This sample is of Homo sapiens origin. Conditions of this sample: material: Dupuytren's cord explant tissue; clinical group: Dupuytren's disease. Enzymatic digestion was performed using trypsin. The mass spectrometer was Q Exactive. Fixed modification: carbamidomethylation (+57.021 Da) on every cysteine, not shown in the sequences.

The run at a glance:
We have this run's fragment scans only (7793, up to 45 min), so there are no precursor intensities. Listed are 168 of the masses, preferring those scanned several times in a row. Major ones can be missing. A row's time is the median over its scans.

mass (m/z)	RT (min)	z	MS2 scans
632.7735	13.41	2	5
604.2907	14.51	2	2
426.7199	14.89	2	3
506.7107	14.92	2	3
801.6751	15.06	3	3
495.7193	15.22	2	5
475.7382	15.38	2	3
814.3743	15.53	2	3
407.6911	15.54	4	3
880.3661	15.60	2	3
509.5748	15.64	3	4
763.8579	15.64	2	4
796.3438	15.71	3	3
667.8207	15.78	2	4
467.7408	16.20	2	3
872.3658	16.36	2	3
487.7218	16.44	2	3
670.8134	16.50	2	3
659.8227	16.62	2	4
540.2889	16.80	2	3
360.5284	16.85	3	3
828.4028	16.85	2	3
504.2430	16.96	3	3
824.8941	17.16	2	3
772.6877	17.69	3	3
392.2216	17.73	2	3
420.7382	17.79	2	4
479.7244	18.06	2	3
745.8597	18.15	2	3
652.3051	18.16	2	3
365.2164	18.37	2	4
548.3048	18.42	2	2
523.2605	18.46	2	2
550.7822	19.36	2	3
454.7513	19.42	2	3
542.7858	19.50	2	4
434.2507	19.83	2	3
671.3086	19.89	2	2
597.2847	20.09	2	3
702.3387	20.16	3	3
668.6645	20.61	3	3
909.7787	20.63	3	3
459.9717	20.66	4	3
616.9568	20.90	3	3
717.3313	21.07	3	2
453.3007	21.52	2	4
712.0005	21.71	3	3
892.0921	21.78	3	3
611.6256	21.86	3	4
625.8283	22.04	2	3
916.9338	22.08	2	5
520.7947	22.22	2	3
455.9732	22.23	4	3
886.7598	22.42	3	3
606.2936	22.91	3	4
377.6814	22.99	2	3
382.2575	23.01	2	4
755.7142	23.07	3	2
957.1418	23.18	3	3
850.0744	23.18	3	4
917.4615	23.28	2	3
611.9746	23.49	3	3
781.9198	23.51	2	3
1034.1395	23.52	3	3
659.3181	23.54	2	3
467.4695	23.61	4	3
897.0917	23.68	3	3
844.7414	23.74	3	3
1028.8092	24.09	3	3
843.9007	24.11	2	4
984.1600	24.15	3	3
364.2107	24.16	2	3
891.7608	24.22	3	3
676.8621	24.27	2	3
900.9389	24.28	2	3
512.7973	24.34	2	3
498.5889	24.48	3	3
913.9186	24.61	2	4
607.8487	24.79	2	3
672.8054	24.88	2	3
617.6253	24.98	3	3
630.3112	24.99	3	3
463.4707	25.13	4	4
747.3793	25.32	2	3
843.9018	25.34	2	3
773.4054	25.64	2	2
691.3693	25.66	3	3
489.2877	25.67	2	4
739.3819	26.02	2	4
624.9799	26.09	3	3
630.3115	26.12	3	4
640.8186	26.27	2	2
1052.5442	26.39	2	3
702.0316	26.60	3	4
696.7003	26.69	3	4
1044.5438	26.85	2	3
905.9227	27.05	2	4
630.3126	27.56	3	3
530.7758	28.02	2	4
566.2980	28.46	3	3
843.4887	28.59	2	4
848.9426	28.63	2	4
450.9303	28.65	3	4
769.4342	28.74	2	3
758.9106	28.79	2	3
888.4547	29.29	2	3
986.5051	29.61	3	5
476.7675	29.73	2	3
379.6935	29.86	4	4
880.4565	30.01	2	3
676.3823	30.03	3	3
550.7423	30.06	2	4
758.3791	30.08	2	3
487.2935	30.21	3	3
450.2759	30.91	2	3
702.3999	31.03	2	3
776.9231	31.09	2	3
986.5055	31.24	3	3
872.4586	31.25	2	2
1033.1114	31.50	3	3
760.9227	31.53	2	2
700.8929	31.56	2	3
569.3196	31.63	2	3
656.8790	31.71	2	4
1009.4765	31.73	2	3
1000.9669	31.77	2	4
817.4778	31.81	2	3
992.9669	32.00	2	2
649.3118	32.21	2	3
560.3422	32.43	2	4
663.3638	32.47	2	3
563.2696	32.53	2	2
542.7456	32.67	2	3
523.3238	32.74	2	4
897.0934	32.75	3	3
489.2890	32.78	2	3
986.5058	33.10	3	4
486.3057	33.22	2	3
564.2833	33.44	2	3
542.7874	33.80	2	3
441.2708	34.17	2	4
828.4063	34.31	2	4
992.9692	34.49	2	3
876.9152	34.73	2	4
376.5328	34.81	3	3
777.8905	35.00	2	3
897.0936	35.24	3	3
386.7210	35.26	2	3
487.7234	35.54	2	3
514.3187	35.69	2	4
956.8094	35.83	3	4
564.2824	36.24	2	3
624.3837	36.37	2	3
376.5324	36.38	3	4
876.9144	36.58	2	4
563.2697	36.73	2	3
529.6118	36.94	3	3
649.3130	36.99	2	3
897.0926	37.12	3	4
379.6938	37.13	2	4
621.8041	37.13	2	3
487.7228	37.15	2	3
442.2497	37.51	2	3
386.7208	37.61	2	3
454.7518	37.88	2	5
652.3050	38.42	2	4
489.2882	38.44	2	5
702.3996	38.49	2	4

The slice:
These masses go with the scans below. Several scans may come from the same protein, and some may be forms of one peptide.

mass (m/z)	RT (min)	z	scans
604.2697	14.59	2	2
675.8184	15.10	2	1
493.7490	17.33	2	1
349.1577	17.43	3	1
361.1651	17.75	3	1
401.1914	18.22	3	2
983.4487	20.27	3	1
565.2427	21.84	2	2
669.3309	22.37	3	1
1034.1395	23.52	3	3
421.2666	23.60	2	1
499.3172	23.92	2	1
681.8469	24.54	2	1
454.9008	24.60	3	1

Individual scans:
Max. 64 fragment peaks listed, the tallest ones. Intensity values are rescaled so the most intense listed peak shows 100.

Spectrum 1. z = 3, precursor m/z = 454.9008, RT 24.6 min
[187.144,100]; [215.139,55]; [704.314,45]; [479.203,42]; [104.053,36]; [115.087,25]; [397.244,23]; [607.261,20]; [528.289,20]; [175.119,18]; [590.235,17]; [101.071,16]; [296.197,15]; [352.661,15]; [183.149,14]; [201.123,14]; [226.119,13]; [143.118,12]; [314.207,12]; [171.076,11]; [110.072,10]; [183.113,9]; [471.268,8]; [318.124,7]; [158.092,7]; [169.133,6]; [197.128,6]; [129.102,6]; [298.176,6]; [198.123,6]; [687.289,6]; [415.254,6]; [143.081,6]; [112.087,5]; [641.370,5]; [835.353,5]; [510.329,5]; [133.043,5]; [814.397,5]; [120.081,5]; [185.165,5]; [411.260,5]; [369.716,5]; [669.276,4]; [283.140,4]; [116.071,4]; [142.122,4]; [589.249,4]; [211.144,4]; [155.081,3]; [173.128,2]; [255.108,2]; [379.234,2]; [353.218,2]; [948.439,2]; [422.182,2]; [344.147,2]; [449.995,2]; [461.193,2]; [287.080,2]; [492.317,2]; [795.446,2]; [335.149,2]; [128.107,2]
Best candidate: TLVTIMPQGSCR (0.99)
Source protein: Cartilage intermediate layer protein 2 (CILP2, Q8IUL8)
Annotated peaks:
  187.144 a2
  215.139 b2
  704.314 y6
  479.203 y4
  104.053 imm M
  397.244 b4-H2O
  607.261 y5
  175.119 y1
  590.235 y5-NH3
  101.071 imm Q
  296.197 b3-H2O
  352.661 y6++
  201.123 VT internal
  226.119 PQ internal
  314.207 b3
  183.113 VT-H2O internal
  318.124 y2-NH3
  158.092 y1-NH3
  197.128 b2-H2O
  198.123 PQ-CO internal
  687.289 y6-NH3
  415.254 b4
  112.087 imm R-NH3
  641.370 b6-H2O
  835.353 y7
  510.329 b5-H2O
  133.043 imm C(cam)
  283.140 PQG internal
  589.249 y5-H2O
  173.128 VT-CO internal
  948.439 y8
  422.182 y3
  344.147 y6-NH3++
  461.193 y4-H2O
  335.149 y2

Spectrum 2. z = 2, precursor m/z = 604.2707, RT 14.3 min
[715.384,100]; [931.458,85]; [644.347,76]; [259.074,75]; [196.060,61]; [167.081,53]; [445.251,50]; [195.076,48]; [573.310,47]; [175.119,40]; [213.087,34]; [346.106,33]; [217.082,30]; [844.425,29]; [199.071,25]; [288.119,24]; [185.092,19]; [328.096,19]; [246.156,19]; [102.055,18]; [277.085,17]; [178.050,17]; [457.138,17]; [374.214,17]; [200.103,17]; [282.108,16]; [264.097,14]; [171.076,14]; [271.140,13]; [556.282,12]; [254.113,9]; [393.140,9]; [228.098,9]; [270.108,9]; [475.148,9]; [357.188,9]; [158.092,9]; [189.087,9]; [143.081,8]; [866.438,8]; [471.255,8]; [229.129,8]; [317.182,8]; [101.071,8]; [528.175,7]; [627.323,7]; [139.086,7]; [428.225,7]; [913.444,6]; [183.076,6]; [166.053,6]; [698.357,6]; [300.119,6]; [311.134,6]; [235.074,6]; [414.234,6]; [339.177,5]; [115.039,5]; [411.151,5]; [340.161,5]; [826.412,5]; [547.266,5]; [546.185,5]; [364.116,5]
Best candidate: EM(ox)SEAAQAQAR (0.99)
Source protein: Cartilage intermediate layer protein 2 (CILP2, Q8IUL8)
Annotated peaks:
  715.384 y7
  931.458 y9
  644.347 y6
  259.074 b2-H2O
  445.251 y4
  573.310 y5
  175.119 y1
  213.087 b2-CH4SO
  346.106 b3-H2O
  217.082 SE internal
  844.425 y8
  199.071 SE-H2O internal
  288.119 SEA internal
  246.156 y2
  102.055 a1
  277.085 b2
  374.214 y3
  200.103 AQ internal
  271.140 AAQ internal
  556.282 y5-NH3
  270.108 SEA-H2O internal
  475.148 b4-H2O
  357.188 y3-NH3
  158.092 y1-NH3
  189.087 SE-CO internal
  143.081 AA internal
  229.129 y2-NH3
  101.071 imm Q
  627.323 y6-NH3
  428.225 y4-NH3
  913.444 y9-H2O
  698.357 y7-NH3
  300.119 b3-CH4SO
  235.074 M(ox)S internal
  826.412 y8-H2O
  546.185 b5-H2O
  364.116 b3

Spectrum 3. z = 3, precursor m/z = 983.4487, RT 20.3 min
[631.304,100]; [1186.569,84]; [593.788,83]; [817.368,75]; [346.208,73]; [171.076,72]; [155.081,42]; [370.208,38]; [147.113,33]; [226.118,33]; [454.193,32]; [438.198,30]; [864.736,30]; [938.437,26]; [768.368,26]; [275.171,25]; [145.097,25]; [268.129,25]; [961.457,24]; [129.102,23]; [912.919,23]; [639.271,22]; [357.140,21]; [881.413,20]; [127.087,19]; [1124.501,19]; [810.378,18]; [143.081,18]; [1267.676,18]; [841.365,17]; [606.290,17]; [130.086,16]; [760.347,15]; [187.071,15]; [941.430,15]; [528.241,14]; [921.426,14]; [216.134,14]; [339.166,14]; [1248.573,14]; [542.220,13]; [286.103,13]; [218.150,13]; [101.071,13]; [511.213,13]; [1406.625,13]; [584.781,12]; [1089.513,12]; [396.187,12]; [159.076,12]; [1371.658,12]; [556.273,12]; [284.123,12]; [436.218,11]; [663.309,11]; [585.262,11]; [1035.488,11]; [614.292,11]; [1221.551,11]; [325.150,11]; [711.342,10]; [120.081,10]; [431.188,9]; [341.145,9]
Best candidate: GEP(ox)GPP(ox)GPAGFAGPP(ox)GADGQP(ox)GAKGEP(ox)GDAGAK (0.30) / GEPGPP(ox)GP(ox)AGFAGPP(ox)GADGQP(ox)GAKGEP(ox)GDAGAK (0.20) / GEPGP(ox)P(ox)GPAGFAGPP(ox)GADGQP(ox)GAKGEP(ox)GDAGAK (0.15)
Localization is not certain.
Source protein: Collagen alpha-1(I) chain (COL1A1, P02452), if the peptide is right
Annotated peaks (first sequence):
  631.304 y7
  1186.569 y13
  593.788 y13++
  817.368 y9
  346.208 y4
  171.076 P(ox)G internal
  155.081 GP internal
  370.208 P(ox)GAK internal
  147.113 y1
  226.118 GPA internal
  454.193 b5
  438.198 P(ox)GPP(ox)G internal
  275.171 y3
  268.129 P(ox)GP internal
  129.102 y1-H2O
  912.919 y20++
  357.140 b4
  127.087 GP-CO internal
  1124.501 b13
  143.081 P(ox)G-CO internal
  130.086 y1-NH3
  760.347 y8
  187.071 b2
  941.430 y21++
  921.426 y31+++
  339.166 P(ox)GPA internal
  542.220 P(ox)GADGQ internal
  286.103 P(ox)GD internal
  218.150 y2
  101.071 imm Q
  511.213 PP(ox)GADG internal
  584.781 y13-H2O++
  396.187 P(ox)GPAG internal
  159.076 a2
  1371.658 y15
  556.273 P(ox)GAKGE internal
  436.218 PP(ox)GPA internal
  1221.551 b14
  325.150 GPP(ox)G internal
  120.081 imm F

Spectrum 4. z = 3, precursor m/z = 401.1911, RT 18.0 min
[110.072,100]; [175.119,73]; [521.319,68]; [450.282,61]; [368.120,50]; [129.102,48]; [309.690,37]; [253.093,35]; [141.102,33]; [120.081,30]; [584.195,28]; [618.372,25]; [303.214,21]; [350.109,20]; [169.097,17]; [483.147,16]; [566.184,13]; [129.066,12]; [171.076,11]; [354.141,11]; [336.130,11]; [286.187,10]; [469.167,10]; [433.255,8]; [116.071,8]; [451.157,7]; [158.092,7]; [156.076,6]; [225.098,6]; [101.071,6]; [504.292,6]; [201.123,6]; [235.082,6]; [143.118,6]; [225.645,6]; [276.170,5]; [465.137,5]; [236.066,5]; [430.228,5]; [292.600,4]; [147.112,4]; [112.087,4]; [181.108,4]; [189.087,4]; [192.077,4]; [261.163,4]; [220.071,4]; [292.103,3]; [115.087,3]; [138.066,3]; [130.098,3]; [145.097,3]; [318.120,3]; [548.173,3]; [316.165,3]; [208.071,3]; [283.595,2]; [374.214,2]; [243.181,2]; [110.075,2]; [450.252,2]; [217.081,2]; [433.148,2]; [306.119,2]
Best candidate: TDHDDPAFKR (0.99)
Source protein: Cartilage intermediate layer protein 2 (CILP2, Q8IUL8)
Annotated peaks:
  110.072 imm H
  175.119 y1
  521.319 y4
  450.282 y3
  368.120 DHD internal
  309.690 y5++
  253.093 DH internal
  141.102 PA-CO internal
  120.081 imm F
  584.195 b5
  618.372 y5
  303.214 y2
  169.097 PA internal
  483.147 DHDD internal
  566.184 b5-H2O
  354.141 b3
  336.130 b3-H2O
  286.187 y2-NH3
  469.167 b4
  433.255 y3-NH3
  451.157 b4-H2O
  158.092 y1-NH3
  225.098 DH-CO internal
  504.292 y4-NH3
  225.645 y3++
  276.170 FK internal
  292.600 b5++
  112.087 imm R-NH3
  189.087 a2
  261.163 y4++
  316.165 PAF internal
  283.595 b5-H2O++
  217.081 b2

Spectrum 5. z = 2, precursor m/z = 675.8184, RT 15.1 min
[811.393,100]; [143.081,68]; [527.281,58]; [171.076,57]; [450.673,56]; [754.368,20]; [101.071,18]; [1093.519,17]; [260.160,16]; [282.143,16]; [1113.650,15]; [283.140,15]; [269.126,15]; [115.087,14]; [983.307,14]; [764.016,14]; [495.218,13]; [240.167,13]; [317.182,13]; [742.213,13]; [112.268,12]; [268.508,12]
Best candidate: GP(ox)SGPQGP(ox)GGPP(ox)GP(ox)K (0.65)
Source protein: Collagen alpha-1(I) chain (COL1A1, P02452), if the peptide is right
Annotated peaks:
  811.393 y9
  143.081 a2
  527.281 y5
  171.076 b2
  754.368 y8
  101.071 imm Q
  1093.519 y12
  260.160 y2
  283.140 GPQ internal
  495.218 P(ox)GGPP(ox)G internal
  317.182 y3

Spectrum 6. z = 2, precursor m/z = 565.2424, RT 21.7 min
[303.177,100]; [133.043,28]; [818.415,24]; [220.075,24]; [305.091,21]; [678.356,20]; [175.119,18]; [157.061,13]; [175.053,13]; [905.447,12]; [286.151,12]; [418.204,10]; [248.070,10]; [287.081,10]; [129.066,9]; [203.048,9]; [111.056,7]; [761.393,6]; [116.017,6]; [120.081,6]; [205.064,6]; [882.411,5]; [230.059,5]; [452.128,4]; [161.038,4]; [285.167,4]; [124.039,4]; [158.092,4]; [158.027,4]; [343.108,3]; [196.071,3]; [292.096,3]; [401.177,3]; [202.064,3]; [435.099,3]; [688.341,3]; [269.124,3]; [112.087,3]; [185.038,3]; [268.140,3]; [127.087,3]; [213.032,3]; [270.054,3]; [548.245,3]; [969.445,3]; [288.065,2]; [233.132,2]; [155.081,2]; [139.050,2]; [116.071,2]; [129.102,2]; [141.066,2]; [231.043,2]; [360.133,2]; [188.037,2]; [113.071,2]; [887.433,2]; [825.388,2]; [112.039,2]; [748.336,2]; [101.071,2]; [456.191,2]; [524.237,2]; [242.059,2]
Best candidate: CSGM(ox)LFDQR (0.99)
Source protein: Cartilage intermediate layer protein 2 (CILP2, Q8IUL8)
Annotated peaks:
  303.177 y2
  133.043 a1
  818.415 y7-CH4SO
  220.075 a2
  305.091 b3
  678.356 y5
  175.119 y1
  905.447 y8-CH4SO
  286.151 y2-NH3
  418.204 y3
  248.070 b2
  287.081 b3-H2O
  761.393 y6-CH4SO
  120.081 imm F
  205.064 GM(ox) internal
  882.411 y7
  230.059 b2-H2O
  452.128 b4
  285.167 y2-H2O
  158.092 y1-NH3
  292.096 SGM(ox) internal
  401.177 y3-NH3
  112.087 imm R-NH3
  548.245 y4-NH3
  969.445 y8
  825.388 y6
  101.071 imm Q

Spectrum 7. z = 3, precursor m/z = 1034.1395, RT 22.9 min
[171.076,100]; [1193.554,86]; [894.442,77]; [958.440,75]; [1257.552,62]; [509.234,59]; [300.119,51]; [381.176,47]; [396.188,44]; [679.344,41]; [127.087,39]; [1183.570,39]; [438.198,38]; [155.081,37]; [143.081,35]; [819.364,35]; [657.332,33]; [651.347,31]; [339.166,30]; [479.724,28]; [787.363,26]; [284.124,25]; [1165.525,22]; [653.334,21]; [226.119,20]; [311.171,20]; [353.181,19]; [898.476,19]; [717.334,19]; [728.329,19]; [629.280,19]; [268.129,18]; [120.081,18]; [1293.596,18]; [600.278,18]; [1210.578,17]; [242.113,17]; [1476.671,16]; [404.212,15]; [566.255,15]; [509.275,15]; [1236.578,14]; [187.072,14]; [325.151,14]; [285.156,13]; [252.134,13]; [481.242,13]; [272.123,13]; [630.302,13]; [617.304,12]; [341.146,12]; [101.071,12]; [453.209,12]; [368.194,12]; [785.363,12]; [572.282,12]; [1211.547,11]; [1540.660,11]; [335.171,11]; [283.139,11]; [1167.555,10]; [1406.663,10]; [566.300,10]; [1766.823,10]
Best candidate: GLP(ox)GPP(ox)GAP(ox)GPQGFQGPPGEP(ox)GEP(ox)GASGPM(ox)GPR (0.15) / GLP(ox)GPP(ox)GAP(ox)GPQGFQGPPGEP(ox)GEP(ox)GASGP(ox)MGPR (0.10) / GLP(ox)GPP(ox)GAP(ox)GPQGFQGPPGEP(ox)GEP(ox)GASGPMGP(ox)R (0.10)
Localization is not certain.
Source protein: Collagen alpha-1(I) chain (COL1A1, P02452), if the peptide is right
Annotated peaks (first sequence):
  1193.554 y13-CH4SO
  894.442 y10-CH4SO
  958.440 y10
  1257.552 y13
  509.234 P(ox)GPP(ox)GA internal
  300.119 GEP(ox) internal
  381.176 P(ox)GPP(ox) internal
  396.188 P(ox)GPQ internal
  679.344 b8
  438.198 P(ox)GPP(ox)G internal
  819.364 y17++
  651.347 a8
  339.166 PP(ox)GA internal
  479.724 y10++
  787.363 y17-CH4SO++
  284.124 PGE internal
  653.334 y7-CH4SO
  717.334 y7
  629.280 y13++
  268.129 P(ox)GP internal
  120.081 imm F
  600.278 P(ox)GPQGF internal
  242.113 P(ox)GA internal
  1476.671 y16-CH4SO
  325.151 GPP(ox)G internal
  252.134 GPP internal
  630.302 y6
  101.071 imm Q
  453.209 P(ox)GPQG internal
  1211.547 y25++
  1540.660 y16
  283.139 GPQ internal
  1406.663 b15
  566.300 y6-CH4SO

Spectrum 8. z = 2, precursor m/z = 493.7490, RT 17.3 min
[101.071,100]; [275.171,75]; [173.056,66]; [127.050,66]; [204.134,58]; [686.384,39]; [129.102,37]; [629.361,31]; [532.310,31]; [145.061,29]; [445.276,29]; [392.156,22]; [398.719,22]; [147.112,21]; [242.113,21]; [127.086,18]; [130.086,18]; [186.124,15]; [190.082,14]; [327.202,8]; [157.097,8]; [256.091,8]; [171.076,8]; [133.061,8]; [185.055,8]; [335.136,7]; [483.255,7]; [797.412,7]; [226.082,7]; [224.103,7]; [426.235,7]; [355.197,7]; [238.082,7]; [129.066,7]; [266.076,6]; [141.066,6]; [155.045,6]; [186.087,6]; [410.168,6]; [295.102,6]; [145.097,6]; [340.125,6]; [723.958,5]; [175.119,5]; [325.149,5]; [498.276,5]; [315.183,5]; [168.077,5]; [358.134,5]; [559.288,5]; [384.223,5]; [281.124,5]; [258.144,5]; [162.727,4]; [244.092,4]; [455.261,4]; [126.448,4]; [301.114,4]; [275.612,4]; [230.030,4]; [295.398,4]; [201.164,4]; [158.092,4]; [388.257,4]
Best candidate: GDQGPSGLAGK (0.99)
Source protein: Collagen alpha-2(VIII) chain (COL8A2, P25067)
Annotated peaks:
  101.071 imm Q
  275.171 y3
  173.056 b2
  204.134 y2
  686.384 y8
  129.102 y1-H2O
  629.361 y7
  532.310 y6
  145.061 a2
  445.276 y5
  398.719 y9-H2O++
  147.112 y1
  242.113 GPS internal
  130.086 y1-NH3
  186.124 y2-H2O
  483.255 PSGLAG internal
  797.412 y9-NH3
  224.103 GPS-H2O internal
  426.235 PSGLA internal
  355.197 PSGL internal
  129.066 AG internal
  155.045 b2-H2O
  186.087 QG internal
  340.125 b4-H2O
  315.183 y7++
  358.134 b4
  258.144 y3-NH3
  244.092 DQ internal
  301.114 b3
  158.092 QG-CO internal
  388.257 y4

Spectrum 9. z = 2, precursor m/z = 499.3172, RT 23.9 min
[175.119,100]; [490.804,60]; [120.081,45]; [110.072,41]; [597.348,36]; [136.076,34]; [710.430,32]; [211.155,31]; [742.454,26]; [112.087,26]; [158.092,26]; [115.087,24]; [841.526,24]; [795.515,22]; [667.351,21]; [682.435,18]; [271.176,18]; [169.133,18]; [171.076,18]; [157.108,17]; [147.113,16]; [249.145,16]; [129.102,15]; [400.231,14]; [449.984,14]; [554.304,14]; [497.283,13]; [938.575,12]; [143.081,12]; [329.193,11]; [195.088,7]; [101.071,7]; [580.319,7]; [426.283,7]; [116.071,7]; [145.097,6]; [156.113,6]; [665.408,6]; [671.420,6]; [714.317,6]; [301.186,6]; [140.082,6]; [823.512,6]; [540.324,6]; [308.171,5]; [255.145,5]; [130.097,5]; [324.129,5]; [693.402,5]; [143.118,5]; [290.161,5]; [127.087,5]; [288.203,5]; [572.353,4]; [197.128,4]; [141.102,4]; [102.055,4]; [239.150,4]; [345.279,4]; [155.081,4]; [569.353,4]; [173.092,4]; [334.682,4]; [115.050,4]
Best candidate: RVAVNGLLR (0.99)
Source protein: Cartilage intermediate layer protein 2 (CILP2, Q8IUL8)
Annotated peaks:
  175.119 y1
  490.804 precursor-NH3++
  597.348 b6
  710.430 b7
  742.454 y7
  112.087 imm R-NH3
  158.092 y1-NH3
  841.526 y8
  795.515 a8
  682.435 a7
  271.176 y2-NH3
  157.108 y1-H2O
  580.319 b6-NH3
  426.283 b4
  671.420 y6
  823.512 b8
  540.324 b5
  693.402 b7-NH3
  288.203 y2
  572.353 y5
  239.150 b2-NH3
  569.353 a6

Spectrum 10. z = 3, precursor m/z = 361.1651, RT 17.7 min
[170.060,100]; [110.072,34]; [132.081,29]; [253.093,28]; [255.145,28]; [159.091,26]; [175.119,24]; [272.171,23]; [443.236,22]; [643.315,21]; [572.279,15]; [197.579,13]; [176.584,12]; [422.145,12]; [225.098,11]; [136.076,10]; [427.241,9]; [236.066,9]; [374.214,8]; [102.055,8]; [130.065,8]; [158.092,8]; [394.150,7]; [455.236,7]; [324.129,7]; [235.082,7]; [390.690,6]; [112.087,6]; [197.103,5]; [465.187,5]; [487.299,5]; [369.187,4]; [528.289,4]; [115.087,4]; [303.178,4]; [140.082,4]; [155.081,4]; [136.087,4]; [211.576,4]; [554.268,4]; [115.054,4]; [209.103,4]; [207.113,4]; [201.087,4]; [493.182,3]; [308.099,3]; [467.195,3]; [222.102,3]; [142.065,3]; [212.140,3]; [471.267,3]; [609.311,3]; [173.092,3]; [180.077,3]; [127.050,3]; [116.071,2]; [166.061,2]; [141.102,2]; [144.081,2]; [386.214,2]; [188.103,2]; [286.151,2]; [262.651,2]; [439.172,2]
Best candidate: WDHAEGNPR (0.99)
Source protein: Collagen alpha-1(XII) chain (COL12A1, Q99715)
Annotated peaks:
  110.072 imm H
  255.145 y2-NH3
  159.091 imm W
  175.119 y1
  272.171 y2
  443.236 y4
  643.315 y6
  572.279 y5
  102.055 imm E
  158.092 y1-NH3
  324.129 DHA internal
  390.690 y7++
  112.087 imm R-NH3
  369.187 y3-NH3
  554.268 y5-H2O
  386.214 y3
  439.172 b3

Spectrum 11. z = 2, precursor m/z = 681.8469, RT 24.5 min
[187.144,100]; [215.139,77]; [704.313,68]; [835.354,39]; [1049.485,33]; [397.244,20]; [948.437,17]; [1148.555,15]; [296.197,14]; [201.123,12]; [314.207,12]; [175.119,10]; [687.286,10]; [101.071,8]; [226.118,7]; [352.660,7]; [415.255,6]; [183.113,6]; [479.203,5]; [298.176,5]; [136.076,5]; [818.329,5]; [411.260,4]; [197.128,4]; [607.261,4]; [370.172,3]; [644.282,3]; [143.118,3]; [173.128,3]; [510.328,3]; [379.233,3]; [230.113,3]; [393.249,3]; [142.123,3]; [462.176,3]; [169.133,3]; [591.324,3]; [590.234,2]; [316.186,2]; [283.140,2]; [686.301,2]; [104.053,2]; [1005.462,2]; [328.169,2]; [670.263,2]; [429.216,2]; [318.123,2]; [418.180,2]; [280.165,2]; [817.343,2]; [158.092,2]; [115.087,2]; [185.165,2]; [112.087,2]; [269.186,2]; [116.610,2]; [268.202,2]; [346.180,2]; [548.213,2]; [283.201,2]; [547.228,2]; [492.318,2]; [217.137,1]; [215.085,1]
Same neutral mass as scan 1, in a different charge state and at about the same time. The peaks in common include that scan's b4, y1, y4, y5, y6, y6++, y7 and y8.
Best candidate: TLVTIMPQGSCR (0.99)
Source protein: Cartilage intermediate layer protein 2 (CILP2, Q8IUL8)
Annotated peaks:
  187.144 a2
  215.139 b2
  704.313 y6
  835.354 y7
  1049.485 y9
  397.244 b4-H2O
  948.437 y8
  1148.555 y10
  296.197 b3-H2O
  201.123 VT internal
  314.207 b3
  175.119 y1
  687.286 y6-NH3
  101.071 imm Q
  226.118 PQ internal
  352.660 y6++
  415.255 b4
  183.113 VT-H2O internal
  479.203 y4
  818.329 y7-NH3
  197.128 b2-H2O
  607.261 y5
  370.172 PQGS internal
  173.128 VT-CO internal
  510.328 b5-H2O
  462.176 y4-NH3
  590.234 y5-NH3
  283.140 PQG internal
  686.301 y6-H2O
  104.053 imm M
  328.169 TIM-H2O internal
  318.123 y2-NH3
  418.180 y7++
  817.343 y7-H2O
  158.092 y1-NH3
  112.087 imm R-NH3
  346.180 TIM internal

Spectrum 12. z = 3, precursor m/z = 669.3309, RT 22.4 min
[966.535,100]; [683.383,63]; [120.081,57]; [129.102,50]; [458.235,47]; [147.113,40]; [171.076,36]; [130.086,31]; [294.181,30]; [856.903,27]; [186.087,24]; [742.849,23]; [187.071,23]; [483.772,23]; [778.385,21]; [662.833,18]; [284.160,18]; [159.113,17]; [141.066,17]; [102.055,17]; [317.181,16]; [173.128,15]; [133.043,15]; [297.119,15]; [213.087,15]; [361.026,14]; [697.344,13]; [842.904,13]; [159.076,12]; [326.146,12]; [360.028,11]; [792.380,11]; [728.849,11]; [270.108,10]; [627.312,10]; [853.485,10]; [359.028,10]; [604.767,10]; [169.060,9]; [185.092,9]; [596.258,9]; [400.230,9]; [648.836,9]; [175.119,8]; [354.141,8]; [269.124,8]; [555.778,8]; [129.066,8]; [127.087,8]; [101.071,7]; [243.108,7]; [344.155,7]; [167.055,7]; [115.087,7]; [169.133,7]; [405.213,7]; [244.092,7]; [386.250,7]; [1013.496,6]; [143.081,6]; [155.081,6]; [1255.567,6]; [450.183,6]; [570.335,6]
Best candidate: SVRDPERPGTSAACVEFK (0.90)
Source protein: Cartilage intermediate layer protein 2 (CILP2, Q8IUL8)
Annotated peaks:
  120.081 imm F
  129.102 y1-H2O
  458.235 b4
  147.113 y1
  130.086 y1-NH3
  294.181 y2
  856.903 b16++
  742.849 b14++
  662.833 b13++
  159.113 a2
  102.055 imm E
  133.043 imm C(cam)
  792.380 b15++
  627.312 b12++
  405.213 y3-H2O

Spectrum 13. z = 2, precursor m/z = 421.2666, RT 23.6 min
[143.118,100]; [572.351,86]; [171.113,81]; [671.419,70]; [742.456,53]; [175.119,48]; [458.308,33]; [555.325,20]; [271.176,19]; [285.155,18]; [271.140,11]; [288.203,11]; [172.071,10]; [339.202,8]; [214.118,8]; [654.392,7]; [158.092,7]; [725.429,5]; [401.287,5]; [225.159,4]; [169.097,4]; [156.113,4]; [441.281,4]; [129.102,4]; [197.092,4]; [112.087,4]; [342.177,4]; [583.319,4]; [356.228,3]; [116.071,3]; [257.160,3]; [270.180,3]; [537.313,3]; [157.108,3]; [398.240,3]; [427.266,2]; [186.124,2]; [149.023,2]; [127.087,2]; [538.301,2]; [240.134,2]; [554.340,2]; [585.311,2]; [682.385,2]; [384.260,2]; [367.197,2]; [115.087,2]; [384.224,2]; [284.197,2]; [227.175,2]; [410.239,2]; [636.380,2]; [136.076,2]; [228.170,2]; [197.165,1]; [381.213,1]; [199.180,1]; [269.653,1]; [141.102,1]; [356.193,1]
Relative to scan 9, this peptide measures about 156.10 Da lighter. Recurring here: scan 9's y1, y2, y5, y6 and y7. Moved by the same mass: that scan's b4 to 270.180 (b3 here), b5 to 384.224 (b4 here).
Best candidate: VAVNGLLR (0.99)
Source protein: Cartilage intermediate layer protein 2 (CILP2, Q8IUL8)
Annotated peaks:
  143.118 a2
  572.351 y5
  171.113 b2
  671.419 y6
  742.456 y7
  175.119 y1
  458.308 y4
  555.325 y5-NH3
  271.176 y2-NH3
  285.155 AVN internal
  271.140 VNG internal
  288.203 y2
  172.071 NG internal
  214.118 VN internal
  654.392 y6-NH3
  158.092 y1-NH3
  725.429 y7-NH3
  401.287 y3
  441.281 y4-NH3
  112.087 imm R-NH3
  342.177 AVNG internal
  356.228 a4
  270.180 b3
  157.108 y1-H2O
  398.240 NGLL internal
  186.124 VN-CO internal
  384.260 y3-NH3
  367.197 b4-NH3
  384.224 b4
  284.197 GLL internal
  227.175 LL internal
  199.180 LL-CO internal

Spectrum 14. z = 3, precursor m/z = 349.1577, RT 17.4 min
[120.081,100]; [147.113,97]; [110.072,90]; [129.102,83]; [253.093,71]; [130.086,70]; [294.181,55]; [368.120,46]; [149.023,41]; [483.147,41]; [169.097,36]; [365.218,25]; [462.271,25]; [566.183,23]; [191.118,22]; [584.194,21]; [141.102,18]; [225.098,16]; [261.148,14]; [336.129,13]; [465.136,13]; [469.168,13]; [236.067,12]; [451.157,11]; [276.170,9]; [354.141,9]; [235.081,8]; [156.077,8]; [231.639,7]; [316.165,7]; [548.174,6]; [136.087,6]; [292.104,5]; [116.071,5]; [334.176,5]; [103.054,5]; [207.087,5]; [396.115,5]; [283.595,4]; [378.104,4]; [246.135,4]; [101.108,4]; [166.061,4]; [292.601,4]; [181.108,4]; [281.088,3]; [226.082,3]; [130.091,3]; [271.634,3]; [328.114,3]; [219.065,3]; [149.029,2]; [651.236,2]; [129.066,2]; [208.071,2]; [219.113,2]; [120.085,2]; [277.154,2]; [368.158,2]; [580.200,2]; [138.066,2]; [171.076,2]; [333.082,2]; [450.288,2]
Relative to scan 4, the neutral mass is about 156.10 Da lighter. The peaks in common include scan 4's b3, b4, b5 and b5++. Moved by the same mass, divided by the ion's charge: that scan's y2 to 147.113 (y1 here), y3 to 294.181 (y2 here), y4 to 365.218 (y3 here), y5 to 462.271 (y4 here), y5++ to 231.639 (y4++ here).
Best candidate: TDHDDPAFK (0.99)
Source protein: Cartilage intermediate layer protein 2 (CILP2, Q8IUL8)
Annotated peaks:
  120.081 imm F
  147.113 y1
  110.072 imm H
  129.102 y1-H2O
  253.093 DH internal
  130.086 y1-NH3
  294.181 y2
  368.120 DHD internal
  483.147 DHDD internal
  169.097 PA internal
  365.218 y3
  462.271 y4
  566.183 b5-H2O
  191.118 AF-CO internal
  584.194 b5
  141.102 PA-CO internal
  225.098 DH-CO internal
  336.129 b3-H2O
  469.168 b4
  451.157 b4-H2O
  276.170 y2-H2O
  354.141 b3
  231.639 y4++
  316.165 PAF internal
  283.595 b5-H2O++
  101.108 imm K
  292.601 b5++
  226.082 b4-H2O++
  328.114 DDP internal
  219.113 AF internal
  277.154 y2-NH3

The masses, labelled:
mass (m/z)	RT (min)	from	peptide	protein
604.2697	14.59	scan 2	EM(ox)SEAAQAQAR	CILP2
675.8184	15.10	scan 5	GP(ox)SGPQGP(ox)GGPP(ox)GP(ox)K (uncertain)	COL1A1, if the peptide is right
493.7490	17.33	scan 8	GDQGPSGLAGK	COL8A2
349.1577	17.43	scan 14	TDHDDPAFK	CILP2
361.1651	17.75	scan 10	WDHAEGNPR	COL12A1
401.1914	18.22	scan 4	TDHDDPAFKR	CILP2
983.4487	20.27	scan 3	GEP(ox)GPP(ox)GPAGFAGPP(ox)GADGQP(ox)GAKGEP(ox)GDAGAK (only a guess)	COL1A1, if the peptide is right
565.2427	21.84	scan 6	CSGM(ox)LFDQR	CILP2
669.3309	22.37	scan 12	SVRDPERPGTSAACVEFK	CILP2
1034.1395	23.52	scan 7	GLP(ox)GPP(ox)GAP(ox)GPQGFQGPPGEP(ox)GEP(ox)GASGPM(ox)GPR (only a guess)	COL1A1, if the peptide is right
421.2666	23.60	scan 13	VAVNGLLR	CILP2
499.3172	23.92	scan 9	RVAVNGLLR	CILP2
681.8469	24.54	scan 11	TLVTIMPQGSCR	CILP2
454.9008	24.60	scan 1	TLVTIMPQGSCR	CILP2

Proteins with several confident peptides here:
- Scans 1, 2, 4, 6, 9, 11, 12, 13 and 14: 8 peptides of Cartilage intermediate layer protein 2 (CILP2, Q8IUL8). These scans cover residues 847-856, 977-1003, 1008-1028 and 1132-1142 of its 1156 residues.